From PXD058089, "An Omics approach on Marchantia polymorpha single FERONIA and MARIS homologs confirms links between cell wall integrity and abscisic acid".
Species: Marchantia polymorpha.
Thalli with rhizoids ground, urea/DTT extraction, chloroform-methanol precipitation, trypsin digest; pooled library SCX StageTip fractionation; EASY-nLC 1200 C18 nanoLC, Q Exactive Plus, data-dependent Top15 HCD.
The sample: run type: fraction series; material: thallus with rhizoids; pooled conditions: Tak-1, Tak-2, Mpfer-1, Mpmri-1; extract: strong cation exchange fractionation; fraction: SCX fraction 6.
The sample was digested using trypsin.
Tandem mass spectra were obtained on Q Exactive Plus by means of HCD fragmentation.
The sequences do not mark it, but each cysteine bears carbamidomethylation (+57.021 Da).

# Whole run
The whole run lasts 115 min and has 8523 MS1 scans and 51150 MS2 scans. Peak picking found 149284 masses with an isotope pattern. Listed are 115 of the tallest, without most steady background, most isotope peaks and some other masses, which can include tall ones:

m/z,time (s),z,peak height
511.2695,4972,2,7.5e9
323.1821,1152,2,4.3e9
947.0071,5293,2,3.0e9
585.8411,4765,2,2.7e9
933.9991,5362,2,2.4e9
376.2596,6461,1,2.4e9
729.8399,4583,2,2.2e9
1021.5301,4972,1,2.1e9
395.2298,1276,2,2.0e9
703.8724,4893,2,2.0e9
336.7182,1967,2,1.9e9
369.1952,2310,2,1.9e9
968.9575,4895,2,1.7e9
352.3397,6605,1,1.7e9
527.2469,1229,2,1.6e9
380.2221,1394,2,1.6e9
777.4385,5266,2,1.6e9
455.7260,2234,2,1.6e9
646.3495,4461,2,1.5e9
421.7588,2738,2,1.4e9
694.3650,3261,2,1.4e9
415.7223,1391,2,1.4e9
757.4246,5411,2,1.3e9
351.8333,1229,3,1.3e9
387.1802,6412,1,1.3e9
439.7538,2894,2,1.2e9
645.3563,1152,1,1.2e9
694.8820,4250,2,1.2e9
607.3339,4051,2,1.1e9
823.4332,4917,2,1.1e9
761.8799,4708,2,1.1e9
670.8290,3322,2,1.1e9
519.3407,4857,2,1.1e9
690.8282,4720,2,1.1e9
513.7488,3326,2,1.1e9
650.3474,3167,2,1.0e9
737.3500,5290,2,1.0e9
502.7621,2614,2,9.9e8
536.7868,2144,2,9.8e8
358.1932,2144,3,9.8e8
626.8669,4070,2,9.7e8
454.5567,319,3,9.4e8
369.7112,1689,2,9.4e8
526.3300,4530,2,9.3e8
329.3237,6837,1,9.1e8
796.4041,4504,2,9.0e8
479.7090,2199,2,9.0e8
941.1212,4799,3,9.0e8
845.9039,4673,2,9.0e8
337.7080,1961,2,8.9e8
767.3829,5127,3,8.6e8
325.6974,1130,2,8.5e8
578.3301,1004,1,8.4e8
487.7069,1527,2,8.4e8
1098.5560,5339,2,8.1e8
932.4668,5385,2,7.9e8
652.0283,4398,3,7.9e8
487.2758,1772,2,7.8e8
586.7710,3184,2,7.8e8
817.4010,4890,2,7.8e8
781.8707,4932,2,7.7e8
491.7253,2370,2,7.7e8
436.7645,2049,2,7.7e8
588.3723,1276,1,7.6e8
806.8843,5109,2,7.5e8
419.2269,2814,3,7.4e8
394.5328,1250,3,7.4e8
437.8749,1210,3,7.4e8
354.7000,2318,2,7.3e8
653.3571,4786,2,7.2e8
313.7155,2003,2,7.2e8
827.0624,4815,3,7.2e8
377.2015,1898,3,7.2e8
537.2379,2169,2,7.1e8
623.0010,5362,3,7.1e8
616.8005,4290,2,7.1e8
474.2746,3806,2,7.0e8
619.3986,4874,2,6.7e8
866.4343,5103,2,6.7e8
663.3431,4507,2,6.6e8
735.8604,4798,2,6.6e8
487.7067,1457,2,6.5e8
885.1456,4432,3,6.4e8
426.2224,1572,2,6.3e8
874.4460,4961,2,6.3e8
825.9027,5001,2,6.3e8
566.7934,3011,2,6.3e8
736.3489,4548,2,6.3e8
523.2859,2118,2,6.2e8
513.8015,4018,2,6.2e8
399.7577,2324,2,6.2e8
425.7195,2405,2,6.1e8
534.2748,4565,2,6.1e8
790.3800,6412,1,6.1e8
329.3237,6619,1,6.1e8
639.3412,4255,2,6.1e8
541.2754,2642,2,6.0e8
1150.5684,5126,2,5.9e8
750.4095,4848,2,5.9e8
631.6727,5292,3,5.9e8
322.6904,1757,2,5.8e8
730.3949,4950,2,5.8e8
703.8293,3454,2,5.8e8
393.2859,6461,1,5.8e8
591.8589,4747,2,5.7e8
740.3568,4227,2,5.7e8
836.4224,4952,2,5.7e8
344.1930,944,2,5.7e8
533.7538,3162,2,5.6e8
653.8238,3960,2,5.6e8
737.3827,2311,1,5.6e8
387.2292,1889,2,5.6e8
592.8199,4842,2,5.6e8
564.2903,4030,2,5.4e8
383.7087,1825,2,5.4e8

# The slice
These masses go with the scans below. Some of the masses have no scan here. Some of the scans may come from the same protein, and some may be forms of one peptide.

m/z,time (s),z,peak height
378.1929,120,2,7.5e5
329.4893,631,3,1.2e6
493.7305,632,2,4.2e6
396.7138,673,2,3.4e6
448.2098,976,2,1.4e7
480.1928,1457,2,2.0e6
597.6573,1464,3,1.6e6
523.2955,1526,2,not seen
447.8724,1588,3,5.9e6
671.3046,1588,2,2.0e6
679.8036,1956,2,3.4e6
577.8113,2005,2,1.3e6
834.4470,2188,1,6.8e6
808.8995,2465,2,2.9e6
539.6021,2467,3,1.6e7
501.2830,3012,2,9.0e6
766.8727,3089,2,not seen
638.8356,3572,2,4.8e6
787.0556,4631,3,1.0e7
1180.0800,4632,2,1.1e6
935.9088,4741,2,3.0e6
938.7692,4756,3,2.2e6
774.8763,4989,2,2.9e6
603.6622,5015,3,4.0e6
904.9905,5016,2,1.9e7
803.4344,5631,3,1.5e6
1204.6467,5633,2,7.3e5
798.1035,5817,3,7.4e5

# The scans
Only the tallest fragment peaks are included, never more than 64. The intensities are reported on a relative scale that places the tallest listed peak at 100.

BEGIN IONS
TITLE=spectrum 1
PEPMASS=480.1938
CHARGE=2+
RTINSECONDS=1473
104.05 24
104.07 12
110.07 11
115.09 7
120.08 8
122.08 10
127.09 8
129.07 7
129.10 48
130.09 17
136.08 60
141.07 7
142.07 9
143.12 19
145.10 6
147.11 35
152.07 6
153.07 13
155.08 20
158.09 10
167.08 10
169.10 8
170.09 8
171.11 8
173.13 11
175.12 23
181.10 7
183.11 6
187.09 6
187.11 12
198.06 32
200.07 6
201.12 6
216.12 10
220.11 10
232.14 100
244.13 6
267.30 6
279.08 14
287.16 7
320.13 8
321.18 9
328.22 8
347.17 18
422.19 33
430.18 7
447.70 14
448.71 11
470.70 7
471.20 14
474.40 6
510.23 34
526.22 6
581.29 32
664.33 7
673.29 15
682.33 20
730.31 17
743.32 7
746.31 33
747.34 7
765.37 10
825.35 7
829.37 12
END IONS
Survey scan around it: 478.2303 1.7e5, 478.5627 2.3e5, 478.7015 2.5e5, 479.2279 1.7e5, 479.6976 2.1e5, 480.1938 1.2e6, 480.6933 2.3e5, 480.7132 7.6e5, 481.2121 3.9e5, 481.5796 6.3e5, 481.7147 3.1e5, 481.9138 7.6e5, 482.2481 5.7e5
Suggested sequence: not identified

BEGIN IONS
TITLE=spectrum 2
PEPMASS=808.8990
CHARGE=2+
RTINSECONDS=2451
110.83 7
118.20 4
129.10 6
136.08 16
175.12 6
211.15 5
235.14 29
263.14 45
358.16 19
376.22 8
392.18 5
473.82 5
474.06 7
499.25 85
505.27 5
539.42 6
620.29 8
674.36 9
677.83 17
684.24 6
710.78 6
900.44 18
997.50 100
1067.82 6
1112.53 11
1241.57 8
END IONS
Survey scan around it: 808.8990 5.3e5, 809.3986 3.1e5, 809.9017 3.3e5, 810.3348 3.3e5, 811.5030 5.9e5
Suggested sequence: YVIEDPPEGAENKR (confident, 99%)
From: Uncharacterized protein (Mp_1g18680, A0AAF6ARM8)
Annotated peaks:
175.12,y1 +R
674.36,y6
900.44,y8 +PE
997.50,y9 +P
499.25,y9(2+)
1112.53,y10 +D
1241.57,y11 +E
677.83,y12(2+) +I
263.14,b2 +YV
376.22,b3 +I
505.27,b4 +E
620.29,b5 +D
235.14,a2
358.16,int IED
136.08,Imm-Y

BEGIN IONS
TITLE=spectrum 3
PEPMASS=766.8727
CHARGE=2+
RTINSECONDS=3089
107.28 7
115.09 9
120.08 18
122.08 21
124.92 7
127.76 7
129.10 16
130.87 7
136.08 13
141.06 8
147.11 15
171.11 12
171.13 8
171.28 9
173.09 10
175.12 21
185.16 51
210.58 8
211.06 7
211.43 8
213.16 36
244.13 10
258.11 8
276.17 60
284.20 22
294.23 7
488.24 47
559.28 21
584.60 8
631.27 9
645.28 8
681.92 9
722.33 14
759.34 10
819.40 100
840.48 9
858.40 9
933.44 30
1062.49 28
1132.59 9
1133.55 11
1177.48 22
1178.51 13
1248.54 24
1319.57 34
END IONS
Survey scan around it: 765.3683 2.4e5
Suggested sequence: LVAADENPYAPDTR with an M+1 precursor (confident, 99%)
From: Uncharacterized protein (Mp_1g18680, A0AAF6ARM8)
Annotated peaks:
175.12,y1 +R
276.17,y2 +T
488.24,y4 +PD
559.28,y5 +A
722.33,y6 +Y
819.40,y7 +P
933.44,y8 +N
1062.49,y9 +E
1248.54,y11 +AD
1319.57,y12 +A
213.16,b2 +LV
284.20,b3 +A
185.16,a2
171.11,int VA
258.11,int AAD
645.28,int PYAPDT
136.08,Imm-Y

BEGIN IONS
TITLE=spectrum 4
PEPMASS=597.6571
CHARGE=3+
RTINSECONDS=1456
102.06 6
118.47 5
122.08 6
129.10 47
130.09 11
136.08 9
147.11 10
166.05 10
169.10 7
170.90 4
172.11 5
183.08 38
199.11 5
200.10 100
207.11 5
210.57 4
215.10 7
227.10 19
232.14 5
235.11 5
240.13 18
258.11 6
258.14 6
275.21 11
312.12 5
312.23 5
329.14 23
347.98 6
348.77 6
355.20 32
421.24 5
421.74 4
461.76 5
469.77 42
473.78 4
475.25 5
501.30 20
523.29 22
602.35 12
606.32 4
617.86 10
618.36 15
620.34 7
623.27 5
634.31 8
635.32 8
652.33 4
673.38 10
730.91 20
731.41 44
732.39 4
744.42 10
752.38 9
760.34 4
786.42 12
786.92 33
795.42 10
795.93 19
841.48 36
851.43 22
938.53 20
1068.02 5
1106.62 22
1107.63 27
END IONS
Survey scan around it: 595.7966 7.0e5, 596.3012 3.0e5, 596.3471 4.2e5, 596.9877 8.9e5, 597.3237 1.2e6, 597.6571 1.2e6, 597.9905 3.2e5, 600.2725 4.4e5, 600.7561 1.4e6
Suggested sequence: unassigned

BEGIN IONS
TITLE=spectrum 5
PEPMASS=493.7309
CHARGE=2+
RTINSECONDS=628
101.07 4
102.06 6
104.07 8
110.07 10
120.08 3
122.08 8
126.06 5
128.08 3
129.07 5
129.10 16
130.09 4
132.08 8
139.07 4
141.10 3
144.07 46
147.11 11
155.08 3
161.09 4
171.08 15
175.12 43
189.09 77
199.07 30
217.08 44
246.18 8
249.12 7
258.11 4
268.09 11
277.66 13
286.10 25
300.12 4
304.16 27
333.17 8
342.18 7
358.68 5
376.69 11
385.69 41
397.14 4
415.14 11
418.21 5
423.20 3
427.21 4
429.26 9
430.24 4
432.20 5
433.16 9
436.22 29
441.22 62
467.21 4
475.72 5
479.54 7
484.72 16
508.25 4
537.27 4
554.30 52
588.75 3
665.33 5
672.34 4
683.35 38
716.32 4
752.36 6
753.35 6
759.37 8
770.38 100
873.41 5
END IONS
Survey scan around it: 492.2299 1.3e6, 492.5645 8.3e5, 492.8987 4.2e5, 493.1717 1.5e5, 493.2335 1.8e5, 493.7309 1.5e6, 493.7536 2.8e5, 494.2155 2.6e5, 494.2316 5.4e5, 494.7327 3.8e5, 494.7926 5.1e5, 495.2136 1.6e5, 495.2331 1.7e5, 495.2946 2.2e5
Suggested sequence: DTSELHER (confident, 99%)
From: NAD(+) kinase (Mp_4g22570, A0AAF6BCN9)
Annotated peaks:
175.12,y1 +R
304.16,y2 +E
441.22,y3 +H
554.30,y4 +L
277.66,y4(2+)
683.35,y5 +E
342.18,y5(2+)
770.38,y6 +S
385.69,y6(2+)
436.22,y7(2+) +T
217.08,b2 +DT
433.16,b4 +SE
537.27,y4-17
665.33,y5-18
333.17,y5-18(2+)
752.36,y6-18
753.35,y6-17
376.69,y6-18(2+)
427.21,y7-18(2+)
199.07,b2-18
286.10,b3-18
415.14,b4-18
189.09,a2
484.72,precursor-18(2+)
102.06,Imm-E
110.07,Imm-H

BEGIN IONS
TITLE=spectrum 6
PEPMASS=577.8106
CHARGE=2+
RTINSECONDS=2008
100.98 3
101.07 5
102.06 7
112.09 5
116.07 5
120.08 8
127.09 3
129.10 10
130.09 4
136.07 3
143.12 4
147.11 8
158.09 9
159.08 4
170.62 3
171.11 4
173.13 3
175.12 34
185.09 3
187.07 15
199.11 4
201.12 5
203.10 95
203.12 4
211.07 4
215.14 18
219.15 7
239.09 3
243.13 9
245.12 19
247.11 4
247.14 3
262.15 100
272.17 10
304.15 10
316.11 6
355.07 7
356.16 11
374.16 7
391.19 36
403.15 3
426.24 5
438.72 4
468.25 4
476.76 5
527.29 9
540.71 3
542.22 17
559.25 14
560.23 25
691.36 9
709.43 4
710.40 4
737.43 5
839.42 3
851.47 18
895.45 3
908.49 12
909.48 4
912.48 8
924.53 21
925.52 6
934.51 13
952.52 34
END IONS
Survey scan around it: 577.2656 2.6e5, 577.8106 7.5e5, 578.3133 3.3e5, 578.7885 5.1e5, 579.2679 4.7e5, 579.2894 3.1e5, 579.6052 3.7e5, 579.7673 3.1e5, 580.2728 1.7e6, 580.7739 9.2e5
Suggested sequence: LEQRPLNTPS (fairly confident, 95%)
From: NAD(+) kinase (Mp_4g22570, A0AAF6BCN9)
Annotated peaks:
203.10,y2 +PS
304.15,y3 +T
912.48,y8
243.13,b2 +LE
527.29,b4 +QR
737.43,b6 +PL
851.47,b7 +N
426.24,b7(2+)
952.52,b8 +T
476.76,b8(2+)
185.09,y2-18
895.45,y8-17
934.51,b8-18
468.25,b8-17(2+)
215.14,a2
709.43,a6
924.53,a8
101.07,Imm-Q
102.06,Imm-E
112.09,Imm-R-17

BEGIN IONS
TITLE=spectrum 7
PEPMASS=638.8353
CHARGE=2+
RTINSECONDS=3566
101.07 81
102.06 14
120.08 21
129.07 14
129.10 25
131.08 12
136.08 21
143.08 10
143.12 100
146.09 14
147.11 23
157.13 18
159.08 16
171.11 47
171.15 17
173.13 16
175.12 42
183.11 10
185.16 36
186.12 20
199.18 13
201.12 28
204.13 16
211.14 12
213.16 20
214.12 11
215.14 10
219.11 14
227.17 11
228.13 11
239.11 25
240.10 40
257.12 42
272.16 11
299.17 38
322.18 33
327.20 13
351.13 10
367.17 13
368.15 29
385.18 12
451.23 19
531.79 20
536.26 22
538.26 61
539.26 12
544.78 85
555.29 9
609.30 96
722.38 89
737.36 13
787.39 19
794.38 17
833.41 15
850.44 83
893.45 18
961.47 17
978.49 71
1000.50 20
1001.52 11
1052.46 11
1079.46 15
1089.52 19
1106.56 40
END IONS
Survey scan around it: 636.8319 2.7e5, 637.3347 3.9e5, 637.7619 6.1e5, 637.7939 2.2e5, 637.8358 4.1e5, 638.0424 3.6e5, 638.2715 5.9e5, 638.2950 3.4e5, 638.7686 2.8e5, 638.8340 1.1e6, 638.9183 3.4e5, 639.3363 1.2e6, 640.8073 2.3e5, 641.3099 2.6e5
Suggested sequence: AVQQQLASEFR (confident, 99%)
From: FAM50A/XAP5 C-terminal domain-containing protein (AXG93_4170s1020, A0A176VMX7)
Annotated peaks:
175.12,y1 +R
322.18,y2 +F
451.23,y3 +E
538.26,y4 +S
609.30,y5 +A
722.38,y6 +L
850.44,y7 +Q
978.49,y8 +Q
1106.56,y9 +Q
171.11,b2 +AV
299.17,b3 +Q
555.29,b5 +QQ
833.41,y7-17
961.47,y8-17
1089.52,y9-17
544.78,y9-18(2+)
143.12,a2
131.08,int AS-28
159.08,int AS
228.13,int VQ
257.12,int QQ
272.16,int LAS
385.18,int QQQ
101.07,Imm-Q
102.06,Imm-E
120.08,Imm-F

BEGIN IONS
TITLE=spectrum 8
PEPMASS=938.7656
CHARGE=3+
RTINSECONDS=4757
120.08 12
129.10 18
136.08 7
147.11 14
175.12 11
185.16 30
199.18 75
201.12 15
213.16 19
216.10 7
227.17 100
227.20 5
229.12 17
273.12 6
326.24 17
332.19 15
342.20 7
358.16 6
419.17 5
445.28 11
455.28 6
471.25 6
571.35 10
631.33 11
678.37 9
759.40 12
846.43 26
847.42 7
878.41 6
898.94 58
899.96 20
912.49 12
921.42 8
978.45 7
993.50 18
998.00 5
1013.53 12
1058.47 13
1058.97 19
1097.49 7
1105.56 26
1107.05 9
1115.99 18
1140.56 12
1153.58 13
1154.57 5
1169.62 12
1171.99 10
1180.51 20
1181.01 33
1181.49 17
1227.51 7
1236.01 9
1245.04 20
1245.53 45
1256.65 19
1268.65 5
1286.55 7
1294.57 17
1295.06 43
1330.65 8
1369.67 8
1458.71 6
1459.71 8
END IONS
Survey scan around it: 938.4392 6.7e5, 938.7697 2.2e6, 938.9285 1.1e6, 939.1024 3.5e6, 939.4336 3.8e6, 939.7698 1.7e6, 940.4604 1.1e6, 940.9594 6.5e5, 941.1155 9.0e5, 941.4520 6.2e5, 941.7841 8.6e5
Suggested sequence: LLVEEDCNSNGAEDKFFSGAGELGQK (confident, 99%)
From: Uncharacterized protein (AXG93_1964s1020, A0A176VV21)
Annotated peaks:
147.11,y1 +K
332.19,y3 +GQ
445.28,y4 +L
631.33,y6 +GE
759.40,y8 +GA
846.43,y9 +S
993.50,y10 +F
1140.56,y11 +F
1268.65,y12 +K
921.42,y18(2+)
978.45,y19(2+) +N
1058.47,y20(2+) +C
1115.99,y21(2+) +D
1180.51,y22(2+) +E
1245.04,y23(2+) +E
1294.57,y24(2+) +V
227.17,b2 +LL
326.24,b3 +V
455.28,b4 +E
129.10,y1-18
1171.99,y22-17(2+)
1236.01,y23-18(2+)
199.18,a2
185.16,int LV-28
201.12,int VE-28
213.16,int LV
216.10,int SGA
229.12,int VE
273.12,int SGAG
342.20,int LVE
358.16,int VEE
120.08,Imm-F
1058.97,y20(2+) isotope
1181.01,y22(2+) isotope
1295.06,y24(2+) isotope

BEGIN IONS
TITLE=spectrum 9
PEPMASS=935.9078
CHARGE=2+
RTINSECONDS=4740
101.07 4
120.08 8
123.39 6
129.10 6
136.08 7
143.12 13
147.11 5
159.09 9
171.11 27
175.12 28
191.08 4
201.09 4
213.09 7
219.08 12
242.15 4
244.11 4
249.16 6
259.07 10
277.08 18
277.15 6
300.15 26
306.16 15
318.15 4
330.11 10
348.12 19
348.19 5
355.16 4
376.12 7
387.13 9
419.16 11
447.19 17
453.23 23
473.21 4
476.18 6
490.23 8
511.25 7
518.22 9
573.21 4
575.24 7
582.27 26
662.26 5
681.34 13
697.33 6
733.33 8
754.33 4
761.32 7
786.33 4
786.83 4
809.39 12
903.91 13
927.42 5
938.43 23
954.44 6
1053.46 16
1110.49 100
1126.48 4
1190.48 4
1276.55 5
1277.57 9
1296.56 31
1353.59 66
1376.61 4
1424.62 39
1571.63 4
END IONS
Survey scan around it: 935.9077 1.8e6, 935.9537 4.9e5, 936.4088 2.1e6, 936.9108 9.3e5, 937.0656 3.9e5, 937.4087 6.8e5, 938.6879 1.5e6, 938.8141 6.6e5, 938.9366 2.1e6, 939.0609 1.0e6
Suggested sequence: VAEM[+15.9949]AGWGDEQVEFMR (confident, 99%)
From: Uncharacterized protein (AXG93_1964s1020, A0A176VV21)
Annotated peaks:
175.12,y1 +R
306.16,y2 +M
453.23,y3 +F
582.27,y4 +E
681.34,y5 +V
809.39,y6 +Q
938.43,y7 +E
1053.46,y8 +D
1110.49,y9 +G
1296.56,y10 +W
1353.59,y11 +G
1424.62,y12 +A
786.33,y13(2+) +M[+15.9949]
171.11,b2 +VA
300.15,b3 +E
447.19,b4 +M[+15.9949]
518.22,b5 +A
575.24,b6 +G
1190.48,b11
754.33,y13-64(2+)
511.25,b6-64
697.33,b7-64
1126.48,b11-64
143.12,a2
490.23,a5
903.91,precursor-64(2+)
191.08,int M[+15.9949]A-28
201.09,int AE
219.08,int M[+15.9949]A
244.11,int GW
259.07,int EM[+15.9949]-18
277.08,int EM[+15.9949]
330.11,int AEM[+15.9949]-18
348.12,int AEM[+15.9949]
419.16,int AEM[+15.9949]A
101.07,Imm-Q
120.08,Imm-F
159.09,Imm-W
786.83,y13(2+) isotope

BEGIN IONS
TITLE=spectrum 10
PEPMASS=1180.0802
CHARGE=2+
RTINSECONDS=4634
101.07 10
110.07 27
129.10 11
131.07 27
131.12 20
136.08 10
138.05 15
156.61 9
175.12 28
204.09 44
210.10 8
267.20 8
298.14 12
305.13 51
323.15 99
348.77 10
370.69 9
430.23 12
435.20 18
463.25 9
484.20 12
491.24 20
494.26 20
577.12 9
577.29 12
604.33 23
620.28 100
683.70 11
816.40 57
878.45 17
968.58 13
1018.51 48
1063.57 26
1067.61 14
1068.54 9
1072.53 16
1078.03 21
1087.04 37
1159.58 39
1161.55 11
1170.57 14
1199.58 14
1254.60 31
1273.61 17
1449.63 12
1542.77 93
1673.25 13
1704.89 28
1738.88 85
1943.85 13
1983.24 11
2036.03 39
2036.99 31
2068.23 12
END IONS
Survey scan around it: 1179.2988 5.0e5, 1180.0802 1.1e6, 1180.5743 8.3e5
Suggested sequence: GQHPAEPVPTANPETVEGMLQR with an M+1 precursor (fairly confident, 90%)
From: Uncharacterized protein (Mp_1g18680, A0AAF6ARM8)
Annotated peaks:
175.12,y1 +R
604.33,y5
1159.58,y10
1273.61,y11 +N
1542.77,y14 +PTA
1738.88,y16 +PV
2036.03,y19 +PAE
1018.51,y19(2+)
1087.04,y20(2+) +H
323.15,b3 +GQH
491.24,b5 +PA
620.28,b6 +E
816.40,b8 +PV
1199.58,b12
1078.03,y20-18(2+)
305.13,b3-18
1170.57,precursor-18(2+)
298.14,int PAE
435.20,int HPAE
494.26,int PAEPV
101.07,Imm-Q
110.07,Imm-H

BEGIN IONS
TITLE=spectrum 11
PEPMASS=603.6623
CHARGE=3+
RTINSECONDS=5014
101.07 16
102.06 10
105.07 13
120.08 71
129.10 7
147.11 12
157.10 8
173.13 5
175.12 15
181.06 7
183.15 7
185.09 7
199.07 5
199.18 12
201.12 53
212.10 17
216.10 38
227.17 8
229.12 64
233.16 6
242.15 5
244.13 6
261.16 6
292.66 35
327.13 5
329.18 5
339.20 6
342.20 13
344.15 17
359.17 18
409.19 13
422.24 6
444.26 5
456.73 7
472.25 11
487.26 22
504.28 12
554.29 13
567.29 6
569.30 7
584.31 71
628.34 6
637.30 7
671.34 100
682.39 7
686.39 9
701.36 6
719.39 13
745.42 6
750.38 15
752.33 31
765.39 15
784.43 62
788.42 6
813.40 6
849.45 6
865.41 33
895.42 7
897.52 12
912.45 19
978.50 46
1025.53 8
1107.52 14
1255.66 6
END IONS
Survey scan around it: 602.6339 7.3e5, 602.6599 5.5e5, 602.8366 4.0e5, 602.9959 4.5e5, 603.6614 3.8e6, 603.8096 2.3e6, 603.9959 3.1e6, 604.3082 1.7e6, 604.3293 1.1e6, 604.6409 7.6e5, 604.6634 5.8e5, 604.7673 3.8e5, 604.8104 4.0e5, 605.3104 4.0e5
Suggested sequence: SQQPLPNFLISPPSQR (confident, 99%)
From: Uncharacterized protein (Mp_1g18680, A0AAF6ARM8)
Annotated peaks:
175.12,y1 +R
487.26,y4 +PSQ
244.13,y4(2+)
584.31,y5 +P
292.66,y5(2+)
671.34,y6 +S
784.43,y7 +I
897.52,y8 +L
1255.66,y11 +PNF
628.34,y11(2+)
216.10,b2 +SQ
344.15,b3 +Q
554.29,b5 +PL
765.39,b7 +PN
912.45,b8 +F
1025.53,b9 +L
567.29,y5-17
199.07,b2-17
327.13,b3-17
895.42,b8-17
157.10,int SP-28
173.13,int IS-28
185.09,int SP
199.18,int LI-28
201.12,int IS
212.10,int PN
227.17,int LI
233.16,int FL-28
261.16,int FL
339.20,int QPL
359.17,int PNF
422.24,int PLPN
472.25,int LPNF
569.30,int PLPNF
682.39,int PLPNFL
101.07,Imm-Q
120.08,Imm-F

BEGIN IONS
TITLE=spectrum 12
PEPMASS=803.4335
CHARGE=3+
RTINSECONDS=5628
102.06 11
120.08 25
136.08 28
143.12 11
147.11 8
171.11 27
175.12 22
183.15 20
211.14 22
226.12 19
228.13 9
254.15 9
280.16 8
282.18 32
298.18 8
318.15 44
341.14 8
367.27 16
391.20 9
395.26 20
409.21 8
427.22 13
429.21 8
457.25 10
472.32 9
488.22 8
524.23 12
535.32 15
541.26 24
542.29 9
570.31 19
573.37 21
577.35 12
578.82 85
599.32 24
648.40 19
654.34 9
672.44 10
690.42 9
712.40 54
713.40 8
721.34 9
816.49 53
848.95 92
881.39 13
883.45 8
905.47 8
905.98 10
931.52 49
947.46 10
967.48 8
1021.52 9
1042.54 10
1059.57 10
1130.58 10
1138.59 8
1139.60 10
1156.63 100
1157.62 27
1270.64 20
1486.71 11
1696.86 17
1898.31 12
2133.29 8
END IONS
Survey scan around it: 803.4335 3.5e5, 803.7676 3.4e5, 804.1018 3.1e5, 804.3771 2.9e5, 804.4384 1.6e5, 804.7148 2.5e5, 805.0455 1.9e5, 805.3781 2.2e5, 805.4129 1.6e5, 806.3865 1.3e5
Suggested sequence: GLM[+15.9949]PLAIPLSENPQDGSVTALLR (confident, 99%)
From: Uncharacterized protein (AXG93_1964s1020, A0A176VV21)
Annotated peaks:
175.12,y1 +R
472.32,y4 +ALL
573.37,y5 +T
672.44,y6 +V
816.49,y8 +GS
931.52,y9 +D
1059.57,y10 +Q
1156.63,y11 +P
578.82,y11(2+)
848.95,y16(2+)
171.11,b2 +GL
318.15,b3 +M[+15.9949]
599.32,b6 +PLA
712.40,b7 +I
1042.54,y10-17
1139.60,y11-17
570.31,y11-17(2+)
254.15,b3-64
535.32,b6-64
648.40,b7-64
143.12,a2
183.15,int PL-28
211.14,int PL
226.12,int PQ
280.16,int PLS-18
282.18,int PLA
298.18,int PLS
341.14,int ENP
395.26,int PLAI
427.22,int PLSE
541.26,int PLSEN
102.06,Imm-E

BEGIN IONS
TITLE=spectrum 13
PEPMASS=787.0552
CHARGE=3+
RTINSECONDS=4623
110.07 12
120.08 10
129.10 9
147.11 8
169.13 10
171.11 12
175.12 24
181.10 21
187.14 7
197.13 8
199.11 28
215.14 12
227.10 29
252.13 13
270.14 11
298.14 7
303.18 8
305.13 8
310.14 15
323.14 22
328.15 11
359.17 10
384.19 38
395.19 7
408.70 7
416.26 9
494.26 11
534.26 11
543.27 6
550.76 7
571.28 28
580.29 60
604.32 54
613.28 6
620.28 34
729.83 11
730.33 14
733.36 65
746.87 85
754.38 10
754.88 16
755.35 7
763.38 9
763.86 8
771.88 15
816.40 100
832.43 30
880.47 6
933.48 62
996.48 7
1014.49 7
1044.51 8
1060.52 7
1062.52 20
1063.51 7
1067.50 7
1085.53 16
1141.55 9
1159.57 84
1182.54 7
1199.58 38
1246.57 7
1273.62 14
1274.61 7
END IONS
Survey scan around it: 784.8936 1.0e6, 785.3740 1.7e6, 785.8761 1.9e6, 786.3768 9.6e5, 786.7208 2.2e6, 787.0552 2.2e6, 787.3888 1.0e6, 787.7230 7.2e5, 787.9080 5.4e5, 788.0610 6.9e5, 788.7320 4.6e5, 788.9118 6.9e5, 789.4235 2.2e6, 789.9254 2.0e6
Suggested sequence: GQHPAEPVPTANPETVEGMLQR with an M+1 precursor (confident, 99%)
From: Uncharacterized protein (Mp_1g18680, A0AAF6ARM8)
Annotated peaks:
175.12,y1 +R
303.18,y2 +Q
416.26,y3 +L
604.32,y5 +GM
733.36,y6 +E
832.43,y7 +V
933.48,y8 +T
1062.52,y9 +E
1159.57,y10 +P
580.29,y10(2+)
1273.62,y11 +N
771.88,y14(2+) +PTA
323.14,b3 +GQH
620.28,b6 +PAE
359.17,b7(2+) +P
816.40,b8 +V
408.70,b8(2+)
1014.49,b10 +PT
1085.53,b11 +A
543.27,b11(2+)
1199.58,b12 +N
763.86,b15(2+) +PET
1044.51,y9-18
1141.55,y10-18
571.28,y10-18(2+)
305.13,b3-18
996.48,b10-18
534.26,b11-18(2+)
1182.54,b12-17
755.35,b15-17(2+)
169.13,int PV-28
171.11,int PT-28
181.10,int PT-18
197.13,int PV
199.11,int PT
227.10,int EP
252.13,int PTA-18
270.14,int PTA
298.14,int PAE
310.14,int PET-18
328.15,int PET
384.19,int PTAN
395.19,int PAEP
494.26,int PAEPV
613.28,int PETVEG
110.07,Imm-H

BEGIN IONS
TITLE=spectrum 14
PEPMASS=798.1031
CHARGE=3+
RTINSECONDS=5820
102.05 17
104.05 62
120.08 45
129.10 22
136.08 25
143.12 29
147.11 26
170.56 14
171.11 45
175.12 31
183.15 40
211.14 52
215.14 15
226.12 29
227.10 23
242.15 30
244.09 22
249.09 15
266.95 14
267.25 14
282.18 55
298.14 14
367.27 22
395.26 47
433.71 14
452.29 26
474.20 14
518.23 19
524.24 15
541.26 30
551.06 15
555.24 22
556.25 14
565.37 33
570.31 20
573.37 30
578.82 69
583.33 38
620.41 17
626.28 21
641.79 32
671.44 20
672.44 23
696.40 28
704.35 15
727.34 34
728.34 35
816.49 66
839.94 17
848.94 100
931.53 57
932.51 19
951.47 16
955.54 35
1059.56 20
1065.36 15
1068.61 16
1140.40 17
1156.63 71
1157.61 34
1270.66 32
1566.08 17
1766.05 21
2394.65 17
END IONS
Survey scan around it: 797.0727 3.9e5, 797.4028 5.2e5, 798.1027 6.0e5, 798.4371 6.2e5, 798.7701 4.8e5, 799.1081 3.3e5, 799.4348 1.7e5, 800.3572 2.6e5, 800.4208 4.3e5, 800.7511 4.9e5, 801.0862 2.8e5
Compared with scan 12, the neutral mass is about 15.99 Da lighter. Recurring here: scan 12's y5, y6, y8, y9, y10, y11, y11(2+) and y16(2+). Moved by the same mass: scan 12's b6 to 583.33, b7 to 696.40.
Suggested sequence: GLMPLAIPLSENPQDGSVTALLR (confident, 99%)
From: Uncharacterized protein (AXG93_1964s1020, A0A176VV21)
Annotated peaks:
175.12,y1 +R
573.37,y5
672.44,y6 +V
816.49,y8 +GS
931.53,y9 +D
1059.56,y10 +Q
1156.63,y11 +P
578.82,y11(2+)
1270.66,y12 +N
848.94,y16(2+)
171.11,b2 +GL
583.33,b6
696.40,b7 +I
570.31,y11-17(2+)
839.94,y16-18(2+)
932.51,y18-17(2+)
143.12,a2
183.15,int PL-28
211.14,int PL
226.12,int PQ
244.09,int EN
282.18,int PLA
395.26,int PLAI
541.26,int PLSEN
102.05,Imm-E
104.05,Imm-M

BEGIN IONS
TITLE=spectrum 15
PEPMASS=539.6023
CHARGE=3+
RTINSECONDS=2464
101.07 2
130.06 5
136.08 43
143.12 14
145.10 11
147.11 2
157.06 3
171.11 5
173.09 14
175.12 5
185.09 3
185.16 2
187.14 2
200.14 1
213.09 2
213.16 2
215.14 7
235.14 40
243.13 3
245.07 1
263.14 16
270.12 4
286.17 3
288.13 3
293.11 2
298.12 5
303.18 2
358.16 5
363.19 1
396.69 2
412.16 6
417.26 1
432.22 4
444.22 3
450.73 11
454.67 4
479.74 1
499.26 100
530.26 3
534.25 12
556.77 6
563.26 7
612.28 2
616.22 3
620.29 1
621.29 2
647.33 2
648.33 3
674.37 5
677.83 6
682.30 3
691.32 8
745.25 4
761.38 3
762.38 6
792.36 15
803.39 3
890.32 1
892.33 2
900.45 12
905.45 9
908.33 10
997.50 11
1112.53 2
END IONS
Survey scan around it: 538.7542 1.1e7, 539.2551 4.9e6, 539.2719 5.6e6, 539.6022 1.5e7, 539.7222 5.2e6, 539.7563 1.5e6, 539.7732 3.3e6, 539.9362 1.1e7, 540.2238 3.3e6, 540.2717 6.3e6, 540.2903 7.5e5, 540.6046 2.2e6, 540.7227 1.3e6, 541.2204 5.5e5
Same neutral mass as scan 2, in a different charge state and at about the same time. The peaks in common include that scan's b2, b5, y1, y8, y9, y9(2+), y10 and y12(2+).
Suggested sequence: YVIEDPPEGAENKR (confident, 99%)
From: Uncharacterized protein (Mp_1g18680, A0AAF6ARM8)
Annotated peaks:
175.12,y1 +R
417.26,y3 +NK
803.39,y7
900.45,y8 +P
450.73,y8(2+)
997.50,y9 +P
499.26,y9(2+)
1112.53,y10 +D
556.77,y10(2+)
621.29,y11(2+) +E
677.83,y12(2+) +I
263.14,b2 +YV
620.29,b5 +IED
612.28,y11-18(2+)
235.14,a2
185.09,int DP-28
185.16,int VI-28
213.09,int DP
213.16,int VI
215.14,int IE-28
243.13,int IE
245.07,int ED
358.16,int IED
136.08,Imm-Y
Probable co-eluting peptide: EWNIGNSEK (2+, m/z 538.75): y1 147.11, y3 363.19, y5 534.25, y6 647.33, y7 761.38

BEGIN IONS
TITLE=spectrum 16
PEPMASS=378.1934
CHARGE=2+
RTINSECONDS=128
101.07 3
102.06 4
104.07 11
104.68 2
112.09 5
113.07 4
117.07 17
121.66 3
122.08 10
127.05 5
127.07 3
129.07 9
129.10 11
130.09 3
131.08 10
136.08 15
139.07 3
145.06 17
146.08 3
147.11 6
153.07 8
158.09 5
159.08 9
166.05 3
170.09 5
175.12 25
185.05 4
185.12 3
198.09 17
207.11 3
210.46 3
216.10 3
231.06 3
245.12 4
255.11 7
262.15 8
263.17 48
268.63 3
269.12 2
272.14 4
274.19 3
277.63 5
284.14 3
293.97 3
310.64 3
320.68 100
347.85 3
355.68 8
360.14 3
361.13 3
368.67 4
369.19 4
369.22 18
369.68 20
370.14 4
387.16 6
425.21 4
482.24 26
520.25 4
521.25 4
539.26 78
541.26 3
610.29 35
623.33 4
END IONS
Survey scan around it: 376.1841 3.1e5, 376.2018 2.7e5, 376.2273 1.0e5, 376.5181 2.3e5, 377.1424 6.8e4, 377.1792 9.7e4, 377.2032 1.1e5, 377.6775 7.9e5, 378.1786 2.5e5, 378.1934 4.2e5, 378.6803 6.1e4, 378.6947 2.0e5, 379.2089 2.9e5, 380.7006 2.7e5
Suggested sequence: no confident match
Several fragments fit a peptide of similar m/z: GSAGGYSR (2+, m/z 377.68): b2 145.06, y1 175.12, b3 216.10, y2 262.15, y3 425.21, y4 482.24, y5 539.26, y6 610.29

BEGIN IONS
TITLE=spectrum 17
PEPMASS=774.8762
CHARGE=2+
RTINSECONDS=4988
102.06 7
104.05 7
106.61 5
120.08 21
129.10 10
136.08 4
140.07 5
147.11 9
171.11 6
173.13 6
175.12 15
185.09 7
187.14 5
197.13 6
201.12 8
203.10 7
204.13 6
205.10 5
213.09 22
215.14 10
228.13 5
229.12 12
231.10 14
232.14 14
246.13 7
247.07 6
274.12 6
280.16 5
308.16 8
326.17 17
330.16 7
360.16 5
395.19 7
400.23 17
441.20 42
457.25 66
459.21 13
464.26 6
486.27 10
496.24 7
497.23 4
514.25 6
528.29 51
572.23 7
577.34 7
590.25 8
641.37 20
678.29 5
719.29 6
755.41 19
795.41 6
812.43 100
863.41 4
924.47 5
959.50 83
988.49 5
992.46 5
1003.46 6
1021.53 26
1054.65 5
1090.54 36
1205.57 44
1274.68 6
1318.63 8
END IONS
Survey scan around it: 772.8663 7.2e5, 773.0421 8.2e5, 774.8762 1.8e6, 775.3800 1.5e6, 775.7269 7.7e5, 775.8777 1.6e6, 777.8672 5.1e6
Suggested sequence: ETLDMFGNLAGPAGR (confident, 99%)
From: NAD(+) kinase (Mp_4g22570, A0AAF6BCN9)
Annotated peaks:
175.12,y1 +R
232.14,y2 +G
400.23,y4 +PA
457.25,y5 +G
528.29,y6 +A
641.37,y7 +L
755.41,y8 +N
812.43,y9 +G
959.50,y10 +F
1090.54,y11 +M
1205.57,y12 +D
231.10,b2 +ET
459.21,b4 +LD
590.25,b5 +M
795.41,y9-17
213.09,b2-18
326.17,b3-18
441.20,b4-18
572.23,b5-18
1003.46,b9-18
102.06,a1
203.10,a2
187.14,int TL-28
197.13,int TL-18
201.12,int LD-28
205.10,int FG
215.14,int TL
228.13,int NL
229.12,int LD
247.07,int DM
330.16,int TLD
360.16,int LDM
104.05,Imm-M
120.08,Imm-F

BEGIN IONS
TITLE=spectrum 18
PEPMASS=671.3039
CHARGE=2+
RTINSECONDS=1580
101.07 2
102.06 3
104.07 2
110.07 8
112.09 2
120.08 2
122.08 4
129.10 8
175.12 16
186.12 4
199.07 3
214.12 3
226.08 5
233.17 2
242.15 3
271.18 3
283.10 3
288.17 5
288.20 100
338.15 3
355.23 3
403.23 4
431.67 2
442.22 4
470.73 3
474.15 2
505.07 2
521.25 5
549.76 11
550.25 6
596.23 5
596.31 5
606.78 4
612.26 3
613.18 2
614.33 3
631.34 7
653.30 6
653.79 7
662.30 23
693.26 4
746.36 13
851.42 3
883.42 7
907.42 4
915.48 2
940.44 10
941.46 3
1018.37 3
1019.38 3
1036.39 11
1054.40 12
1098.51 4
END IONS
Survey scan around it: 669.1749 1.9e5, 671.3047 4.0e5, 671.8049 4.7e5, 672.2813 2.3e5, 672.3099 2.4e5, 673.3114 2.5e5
Suggested sequence: ENGTGHDEVDLR (confident, 99%)
From: Uncharacterized protein (Mp_1g18680, A0AAF6ARM8)
Annotated peaks:
175.12,y1 +R
288.20,y2 +L
403.23,y3 +D
631.34,y5 +EV
746.36,y6 +D
883.42,y7 +H
442.22,y7(2+)
940.44,y8 +G
470.73,y8(2+)
521.25,y9(2+) +T
1098.51,y10 +G
549.76,y10(2+)
606.78,y11(2+) +N
1054.40,b10
271.18,y2-17
226.08,b2-18
283.10,b3-18
693.26,b7-18
1036.39,b10-18
102.06,a1
662.30,precursor-18(2+)
110.07,Imm-H
112.09,Imm-R-17

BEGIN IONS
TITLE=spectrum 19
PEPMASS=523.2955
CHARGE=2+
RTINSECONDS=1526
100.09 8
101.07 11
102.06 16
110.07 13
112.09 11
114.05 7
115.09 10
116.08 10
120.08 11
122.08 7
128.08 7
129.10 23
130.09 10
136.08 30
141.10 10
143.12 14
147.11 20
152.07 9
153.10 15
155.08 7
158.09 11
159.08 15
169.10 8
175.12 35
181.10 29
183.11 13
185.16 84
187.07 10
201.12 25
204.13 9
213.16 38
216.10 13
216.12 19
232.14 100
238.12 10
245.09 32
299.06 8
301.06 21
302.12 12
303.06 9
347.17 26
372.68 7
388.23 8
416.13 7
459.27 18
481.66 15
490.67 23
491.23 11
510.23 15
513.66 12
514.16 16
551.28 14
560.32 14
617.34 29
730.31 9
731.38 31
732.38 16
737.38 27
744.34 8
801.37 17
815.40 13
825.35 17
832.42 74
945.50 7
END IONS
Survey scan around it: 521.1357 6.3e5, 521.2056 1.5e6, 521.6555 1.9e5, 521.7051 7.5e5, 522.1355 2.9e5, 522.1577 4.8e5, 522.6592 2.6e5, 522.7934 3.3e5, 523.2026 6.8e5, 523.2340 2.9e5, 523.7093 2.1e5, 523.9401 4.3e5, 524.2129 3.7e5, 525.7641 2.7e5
Suggested sequence: VLTNGTAVNR with an M+1 precursor (confident, 99%)
From: NAD(+) kinase (Mp_4g22570, A0AAF6BCN9)
Annotated peaks:
175.12,y1 +R
388.23,y3 +VN
459.27,y4 +A
560.32,y5 +T
617.34,y6 +G
731.38,y7 +N
832.42,y8 +T
945.50,y9 +L
213.16,b2 +VL
158.09,y1-17
815.40,y8-17
185.16,a2
112.09,Imm-R-17

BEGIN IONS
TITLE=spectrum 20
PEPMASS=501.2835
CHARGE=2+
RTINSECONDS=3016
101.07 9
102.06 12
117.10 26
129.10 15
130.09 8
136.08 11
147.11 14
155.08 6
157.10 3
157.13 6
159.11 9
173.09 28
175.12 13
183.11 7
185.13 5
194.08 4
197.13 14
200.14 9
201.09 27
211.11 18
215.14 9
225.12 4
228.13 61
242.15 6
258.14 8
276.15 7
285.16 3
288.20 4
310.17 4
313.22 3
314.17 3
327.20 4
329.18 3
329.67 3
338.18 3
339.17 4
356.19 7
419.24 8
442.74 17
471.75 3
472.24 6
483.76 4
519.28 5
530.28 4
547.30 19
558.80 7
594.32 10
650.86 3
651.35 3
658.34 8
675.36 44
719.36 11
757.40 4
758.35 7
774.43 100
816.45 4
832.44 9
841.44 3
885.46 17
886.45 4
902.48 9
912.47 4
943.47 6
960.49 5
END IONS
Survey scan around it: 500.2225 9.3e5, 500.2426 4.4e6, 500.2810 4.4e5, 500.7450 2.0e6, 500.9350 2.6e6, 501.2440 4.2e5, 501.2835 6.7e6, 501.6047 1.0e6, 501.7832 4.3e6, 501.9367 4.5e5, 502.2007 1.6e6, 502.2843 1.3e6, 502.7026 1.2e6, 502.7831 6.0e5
Suggested sequence: VQVQQMLR (confident, 99%)
From: Uncharacterized protein (Mp_1g18680, A0AAF6ARM8)
Annotated peaks:
175.12,y1 +R
288.20,y2 +L
419.24,y3 +M
547.30,y4 +Q
675.36,y5 +Q
338.18,y5(2+)
774.43,y6 +V
902.48,y7 +Q
228.13,b2 +VQ
327.20,b3 +V
658.34,y5-17
329.67,y5-17(2+)
757.40,y6-17
885.46,y7-17
211.11,b2-17
310.17,b3-17
200.14,a2
356.19,int QVQ
101.07,Imm-Q
Probable co-eluting peptide: AEIAGVQLAEKDEK (3+, m/z 500.94): y1 147.11, b2 201.09, y2 276.15, b3 314.17, y4 519.28, y6 719.36, y7 832.44, y8 960.49

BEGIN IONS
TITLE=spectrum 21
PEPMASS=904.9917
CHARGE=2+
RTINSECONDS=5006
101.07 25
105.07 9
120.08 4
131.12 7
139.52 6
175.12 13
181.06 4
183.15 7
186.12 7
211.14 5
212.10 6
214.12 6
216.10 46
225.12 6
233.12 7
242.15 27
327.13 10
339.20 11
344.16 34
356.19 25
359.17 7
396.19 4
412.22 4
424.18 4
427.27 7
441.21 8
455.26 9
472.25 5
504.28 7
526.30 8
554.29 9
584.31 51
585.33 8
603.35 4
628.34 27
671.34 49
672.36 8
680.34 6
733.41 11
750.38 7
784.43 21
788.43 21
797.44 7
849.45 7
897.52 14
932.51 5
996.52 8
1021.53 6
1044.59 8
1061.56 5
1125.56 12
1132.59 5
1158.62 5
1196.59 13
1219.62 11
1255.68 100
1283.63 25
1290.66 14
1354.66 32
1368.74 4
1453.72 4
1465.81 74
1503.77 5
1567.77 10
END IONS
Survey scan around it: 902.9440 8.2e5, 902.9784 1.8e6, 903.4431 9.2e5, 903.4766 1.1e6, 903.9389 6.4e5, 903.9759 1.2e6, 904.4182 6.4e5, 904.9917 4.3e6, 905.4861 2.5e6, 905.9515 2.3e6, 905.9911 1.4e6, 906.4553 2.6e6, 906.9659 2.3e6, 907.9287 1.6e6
Same neutral mass as scan 11, at another charge and at about the same time. The peaks in common include that scan's b5, y1, y5, y6, y7, y8, y11 and y11(2+).
Suggested sequence: SQQPLPNFLISPPSQR (fairly confident, 90%)
From: Uncharacterized protein (Mp_1g18680, A0AAF6ARM8)
Annotated peaks:
175.12,y1 +R
584.31,y5
671.34,y6 +S
784.43,y7 +I
897.52,y8 +L
1044.59,y9 +F
1158.62,y10 +N
1255.68,y11 +P
628.34,y11(2+)
1465.81,y13 +PL
733.41,y13(2+)
797.44,y14(2+) +Q
216.10,b2 +SQ
344.16,b3 +Q
441.21,b4 +P
554.29,b5 +L
788.43,y14-18(2+)
327.13,b3-17
424.18,b4-17
526.30,a5
183.15,int PL-28
211.14,int PL
212.10,int PN
339.20,int QPL
359.17,int PNF
472.25,int LPNF
101.07,Imm-Q
120.08,Imm-F

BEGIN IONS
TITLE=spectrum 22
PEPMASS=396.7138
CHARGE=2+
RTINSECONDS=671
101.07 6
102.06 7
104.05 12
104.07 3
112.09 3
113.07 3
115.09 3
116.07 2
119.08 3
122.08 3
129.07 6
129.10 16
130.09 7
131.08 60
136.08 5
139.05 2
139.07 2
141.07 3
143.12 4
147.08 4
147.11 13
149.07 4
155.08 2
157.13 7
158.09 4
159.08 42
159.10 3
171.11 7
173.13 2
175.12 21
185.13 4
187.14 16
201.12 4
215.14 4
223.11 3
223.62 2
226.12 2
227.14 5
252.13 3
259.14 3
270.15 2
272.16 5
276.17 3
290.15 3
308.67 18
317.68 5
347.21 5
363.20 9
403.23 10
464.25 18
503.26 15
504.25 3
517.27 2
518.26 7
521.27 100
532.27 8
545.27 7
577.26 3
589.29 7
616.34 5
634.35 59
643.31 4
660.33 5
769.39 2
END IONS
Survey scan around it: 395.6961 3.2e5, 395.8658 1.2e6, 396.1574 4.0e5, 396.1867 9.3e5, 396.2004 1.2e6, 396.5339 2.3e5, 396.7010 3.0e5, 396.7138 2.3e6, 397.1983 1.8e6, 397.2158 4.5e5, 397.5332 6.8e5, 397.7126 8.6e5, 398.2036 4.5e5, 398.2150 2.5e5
Suggested sequence: SALGTSTR (confident, 99%)
From: NAD(+) kinase (Mp_4g22570, A0AAF6BCN9)
Annotated peaks:
175.12,y1 +R
276.17,y2 +T
363.20,y3 +S
464.25,y4 +T
521.27,y5 +G
634.35,y6 +L
317.68,y6(2+)
159.08,b2 +SA
272.16,b3 +L
158.09,y1-17
259.14,y2-17
223.62,y4-18(2+)
503.26,y5-18
252.13,y5-18(2+)
616.34,y6-18
308.67,y6-18(2+)
141.07,b2-18
131.08,a2
143.12,int LG-28
157.13,int AL-28
171.11,int LG
185.13,int AL
112.09,Imm-R-17

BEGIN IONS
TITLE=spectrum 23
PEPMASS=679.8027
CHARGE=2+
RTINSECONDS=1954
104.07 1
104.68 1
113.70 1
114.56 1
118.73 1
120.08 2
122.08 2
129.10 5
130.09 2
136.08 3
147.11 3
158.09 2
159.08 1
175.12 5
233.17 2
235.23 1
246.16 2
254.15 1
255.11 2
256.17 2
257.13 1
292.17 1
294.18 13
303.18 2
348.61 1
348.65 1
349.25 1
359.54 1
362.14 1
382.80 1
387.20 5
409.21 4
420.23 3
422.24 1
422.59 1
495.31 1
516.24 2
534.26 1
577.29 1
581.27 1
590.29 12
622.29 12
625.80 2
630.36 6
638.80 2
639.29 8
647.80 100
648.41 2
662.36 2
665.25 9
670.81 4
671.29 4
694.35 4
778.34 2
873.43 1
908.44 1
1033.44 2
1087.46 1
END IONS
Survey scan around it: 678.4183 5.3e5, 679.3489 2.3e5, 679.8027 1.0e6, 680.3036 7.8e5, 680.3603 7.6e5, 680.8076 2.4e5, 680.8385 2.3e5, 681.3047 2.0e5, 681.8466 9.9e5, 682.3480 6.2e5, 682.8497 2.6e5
Suggested sequence: DRDYDISTM[+15.9949]AR (leaning, 80%)
From: Uncharacterized protein (Mp_1g18680, A0AAF6ARM8), if the peptide is right
Annotated peaks:
175.12,y1 +R
246.16,y2 +A
581.27,y5 +STM[+15.9949]
694.35,y6 +I
1087.46,y9 +DYD
622.29,y10(2+) +R
665.25,b5
778.34,b6 +I
158.09,y1-17
630.36,y6-64
908.44,y8-64
590.29,y10-64(2+)
255.11,b2-17
647.80,precursor-64(2+)
670.81,precursor-18(2+)
671.29,precursor-17(2+)
136.08,Imm-Y

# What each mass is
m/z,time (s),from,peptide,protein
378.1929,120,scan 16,unknown,-
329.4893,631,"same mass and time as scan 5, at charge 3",DTSELHER,NAD(+) kinase (A0AAF6BCN9)
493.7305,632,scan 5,DTSELHER,NAD(+) kinase (A0AAF6BCN9)
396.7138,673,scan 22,SALGTSTR,NAD(+) kinase (A0AAF6BCN9)
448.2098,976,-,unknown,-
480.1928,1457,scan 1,unknown,-
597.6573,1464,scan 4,unknown,-
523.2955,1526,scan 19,VLTNGTAVNR with an M+1 precursor,NAD(+) kinase (A0AAF6BCN9)
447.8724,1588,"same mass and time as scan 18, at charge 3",ENGTGHDEVDLR,Uncharacterized protein (A0AAF6ARM8)
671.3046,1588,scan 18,ENGTGHDEVDLR,Uncharacterized protein (A0AAF6ARM8)
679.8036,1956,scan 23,DRDYDISTM[+15.9949]AR (uncertain),"Uncharacterized protein (A0AAF6ARM8), if the peptide is right"
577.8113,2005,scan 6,LEQRPLNTPS,NAD(+) kinase (A0AAF6BCN9)
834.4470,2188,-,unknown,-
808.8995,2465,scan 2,YVIEDPPEGAENKR,Uncharacterized protein (A0AAF6ARM8)
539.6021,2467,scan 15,YVIEDPPEGAENKR,Uncharacterized protein (A0AAF6ARM8)
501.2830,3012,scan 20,VQVQQMLR,Uncharacterized protein (A0AAF6ARM8)
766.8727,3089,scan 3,LVAADENPYAPDTR with an M+1 precursor,Uncharacterized protein (A0AAF6ARM8)
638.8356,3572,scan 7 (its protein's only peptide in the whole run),AVQQQLASEFR,FAM50A/XAP5 C-terminal domain-containing protein (A0A176VMX7) (rests on one peptide)
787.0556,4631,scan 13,GQHPAEPVPTANPETVEGMLQR with an M+1 precursor,Uncharacterized protein (A0AAF6ARM8)
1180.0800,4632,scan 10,GQHPAEPVPTANPETVEGMLQR with an M+1 precursor,Uncharacterized protein (A0AAF6ARM8)
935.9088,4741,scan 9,VAEM[+15.9949]AGWGDEQVEFMR,Uncharacterized protein (A0A176VV21)
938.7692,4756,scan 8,LLVEEDCNSNGAEDKFFSGAGELGQK,Uncharacterized protein (A0A176VV21)
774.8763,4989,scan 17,ETLDMFGNLAGPAGR,NAD(+) kinase (A0AAF6BCN9)
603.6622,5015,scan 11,SQQPLPNFLISPPSQR,Uncharacterized protein (A0AAF6ARM8)
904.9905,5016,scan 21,SQQPLPNFLISPPSQR,Uncharacterized protein (A0AAF6ARM8)
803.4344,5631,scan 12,GLM[+15.9949]PLAIPLSENPQDGSVTALLR,Uncharacterized protein (A0A176VV21)
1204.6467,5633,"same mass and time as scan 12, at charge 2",GLM[+15.9949]PLAIPLSENPQDGSVTALLR,Uncharacterized protein (A0A176VV21)
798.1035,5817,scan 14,GLMPLAIPLSENPQDGSVTALLR,Uncharacterized protein (A0A176VV21)

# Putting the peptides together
- Scans 2, 3, 10, 11, 13, 15, 18, 20 and 21: 6 peptides of Uncharacterized protein (Mp_1g18680, A0AAF6ARM8). These scans cover residues 53-74, 279-300, 409-422, 597-612 and 667-678 of its 868 residues. Scan 23 may belong here too.
- Scans 5, 6, 17, 19 and 22: 5 peptides of NAD(+) kinase (Mp_4g22570, A0AAF6BCN9). These scans cover residues 474-483, 627-641, 670-677, 868-875 and 1114-1123 of its 1123 residues.
- Scans 8, 9, 12 and 14: 3 peptides of Uncharacterized protein (AXG93_1964s1020, A0A176VV21). These scans cover residues 72-94, 128-153 and 257-272 of its 359 residues.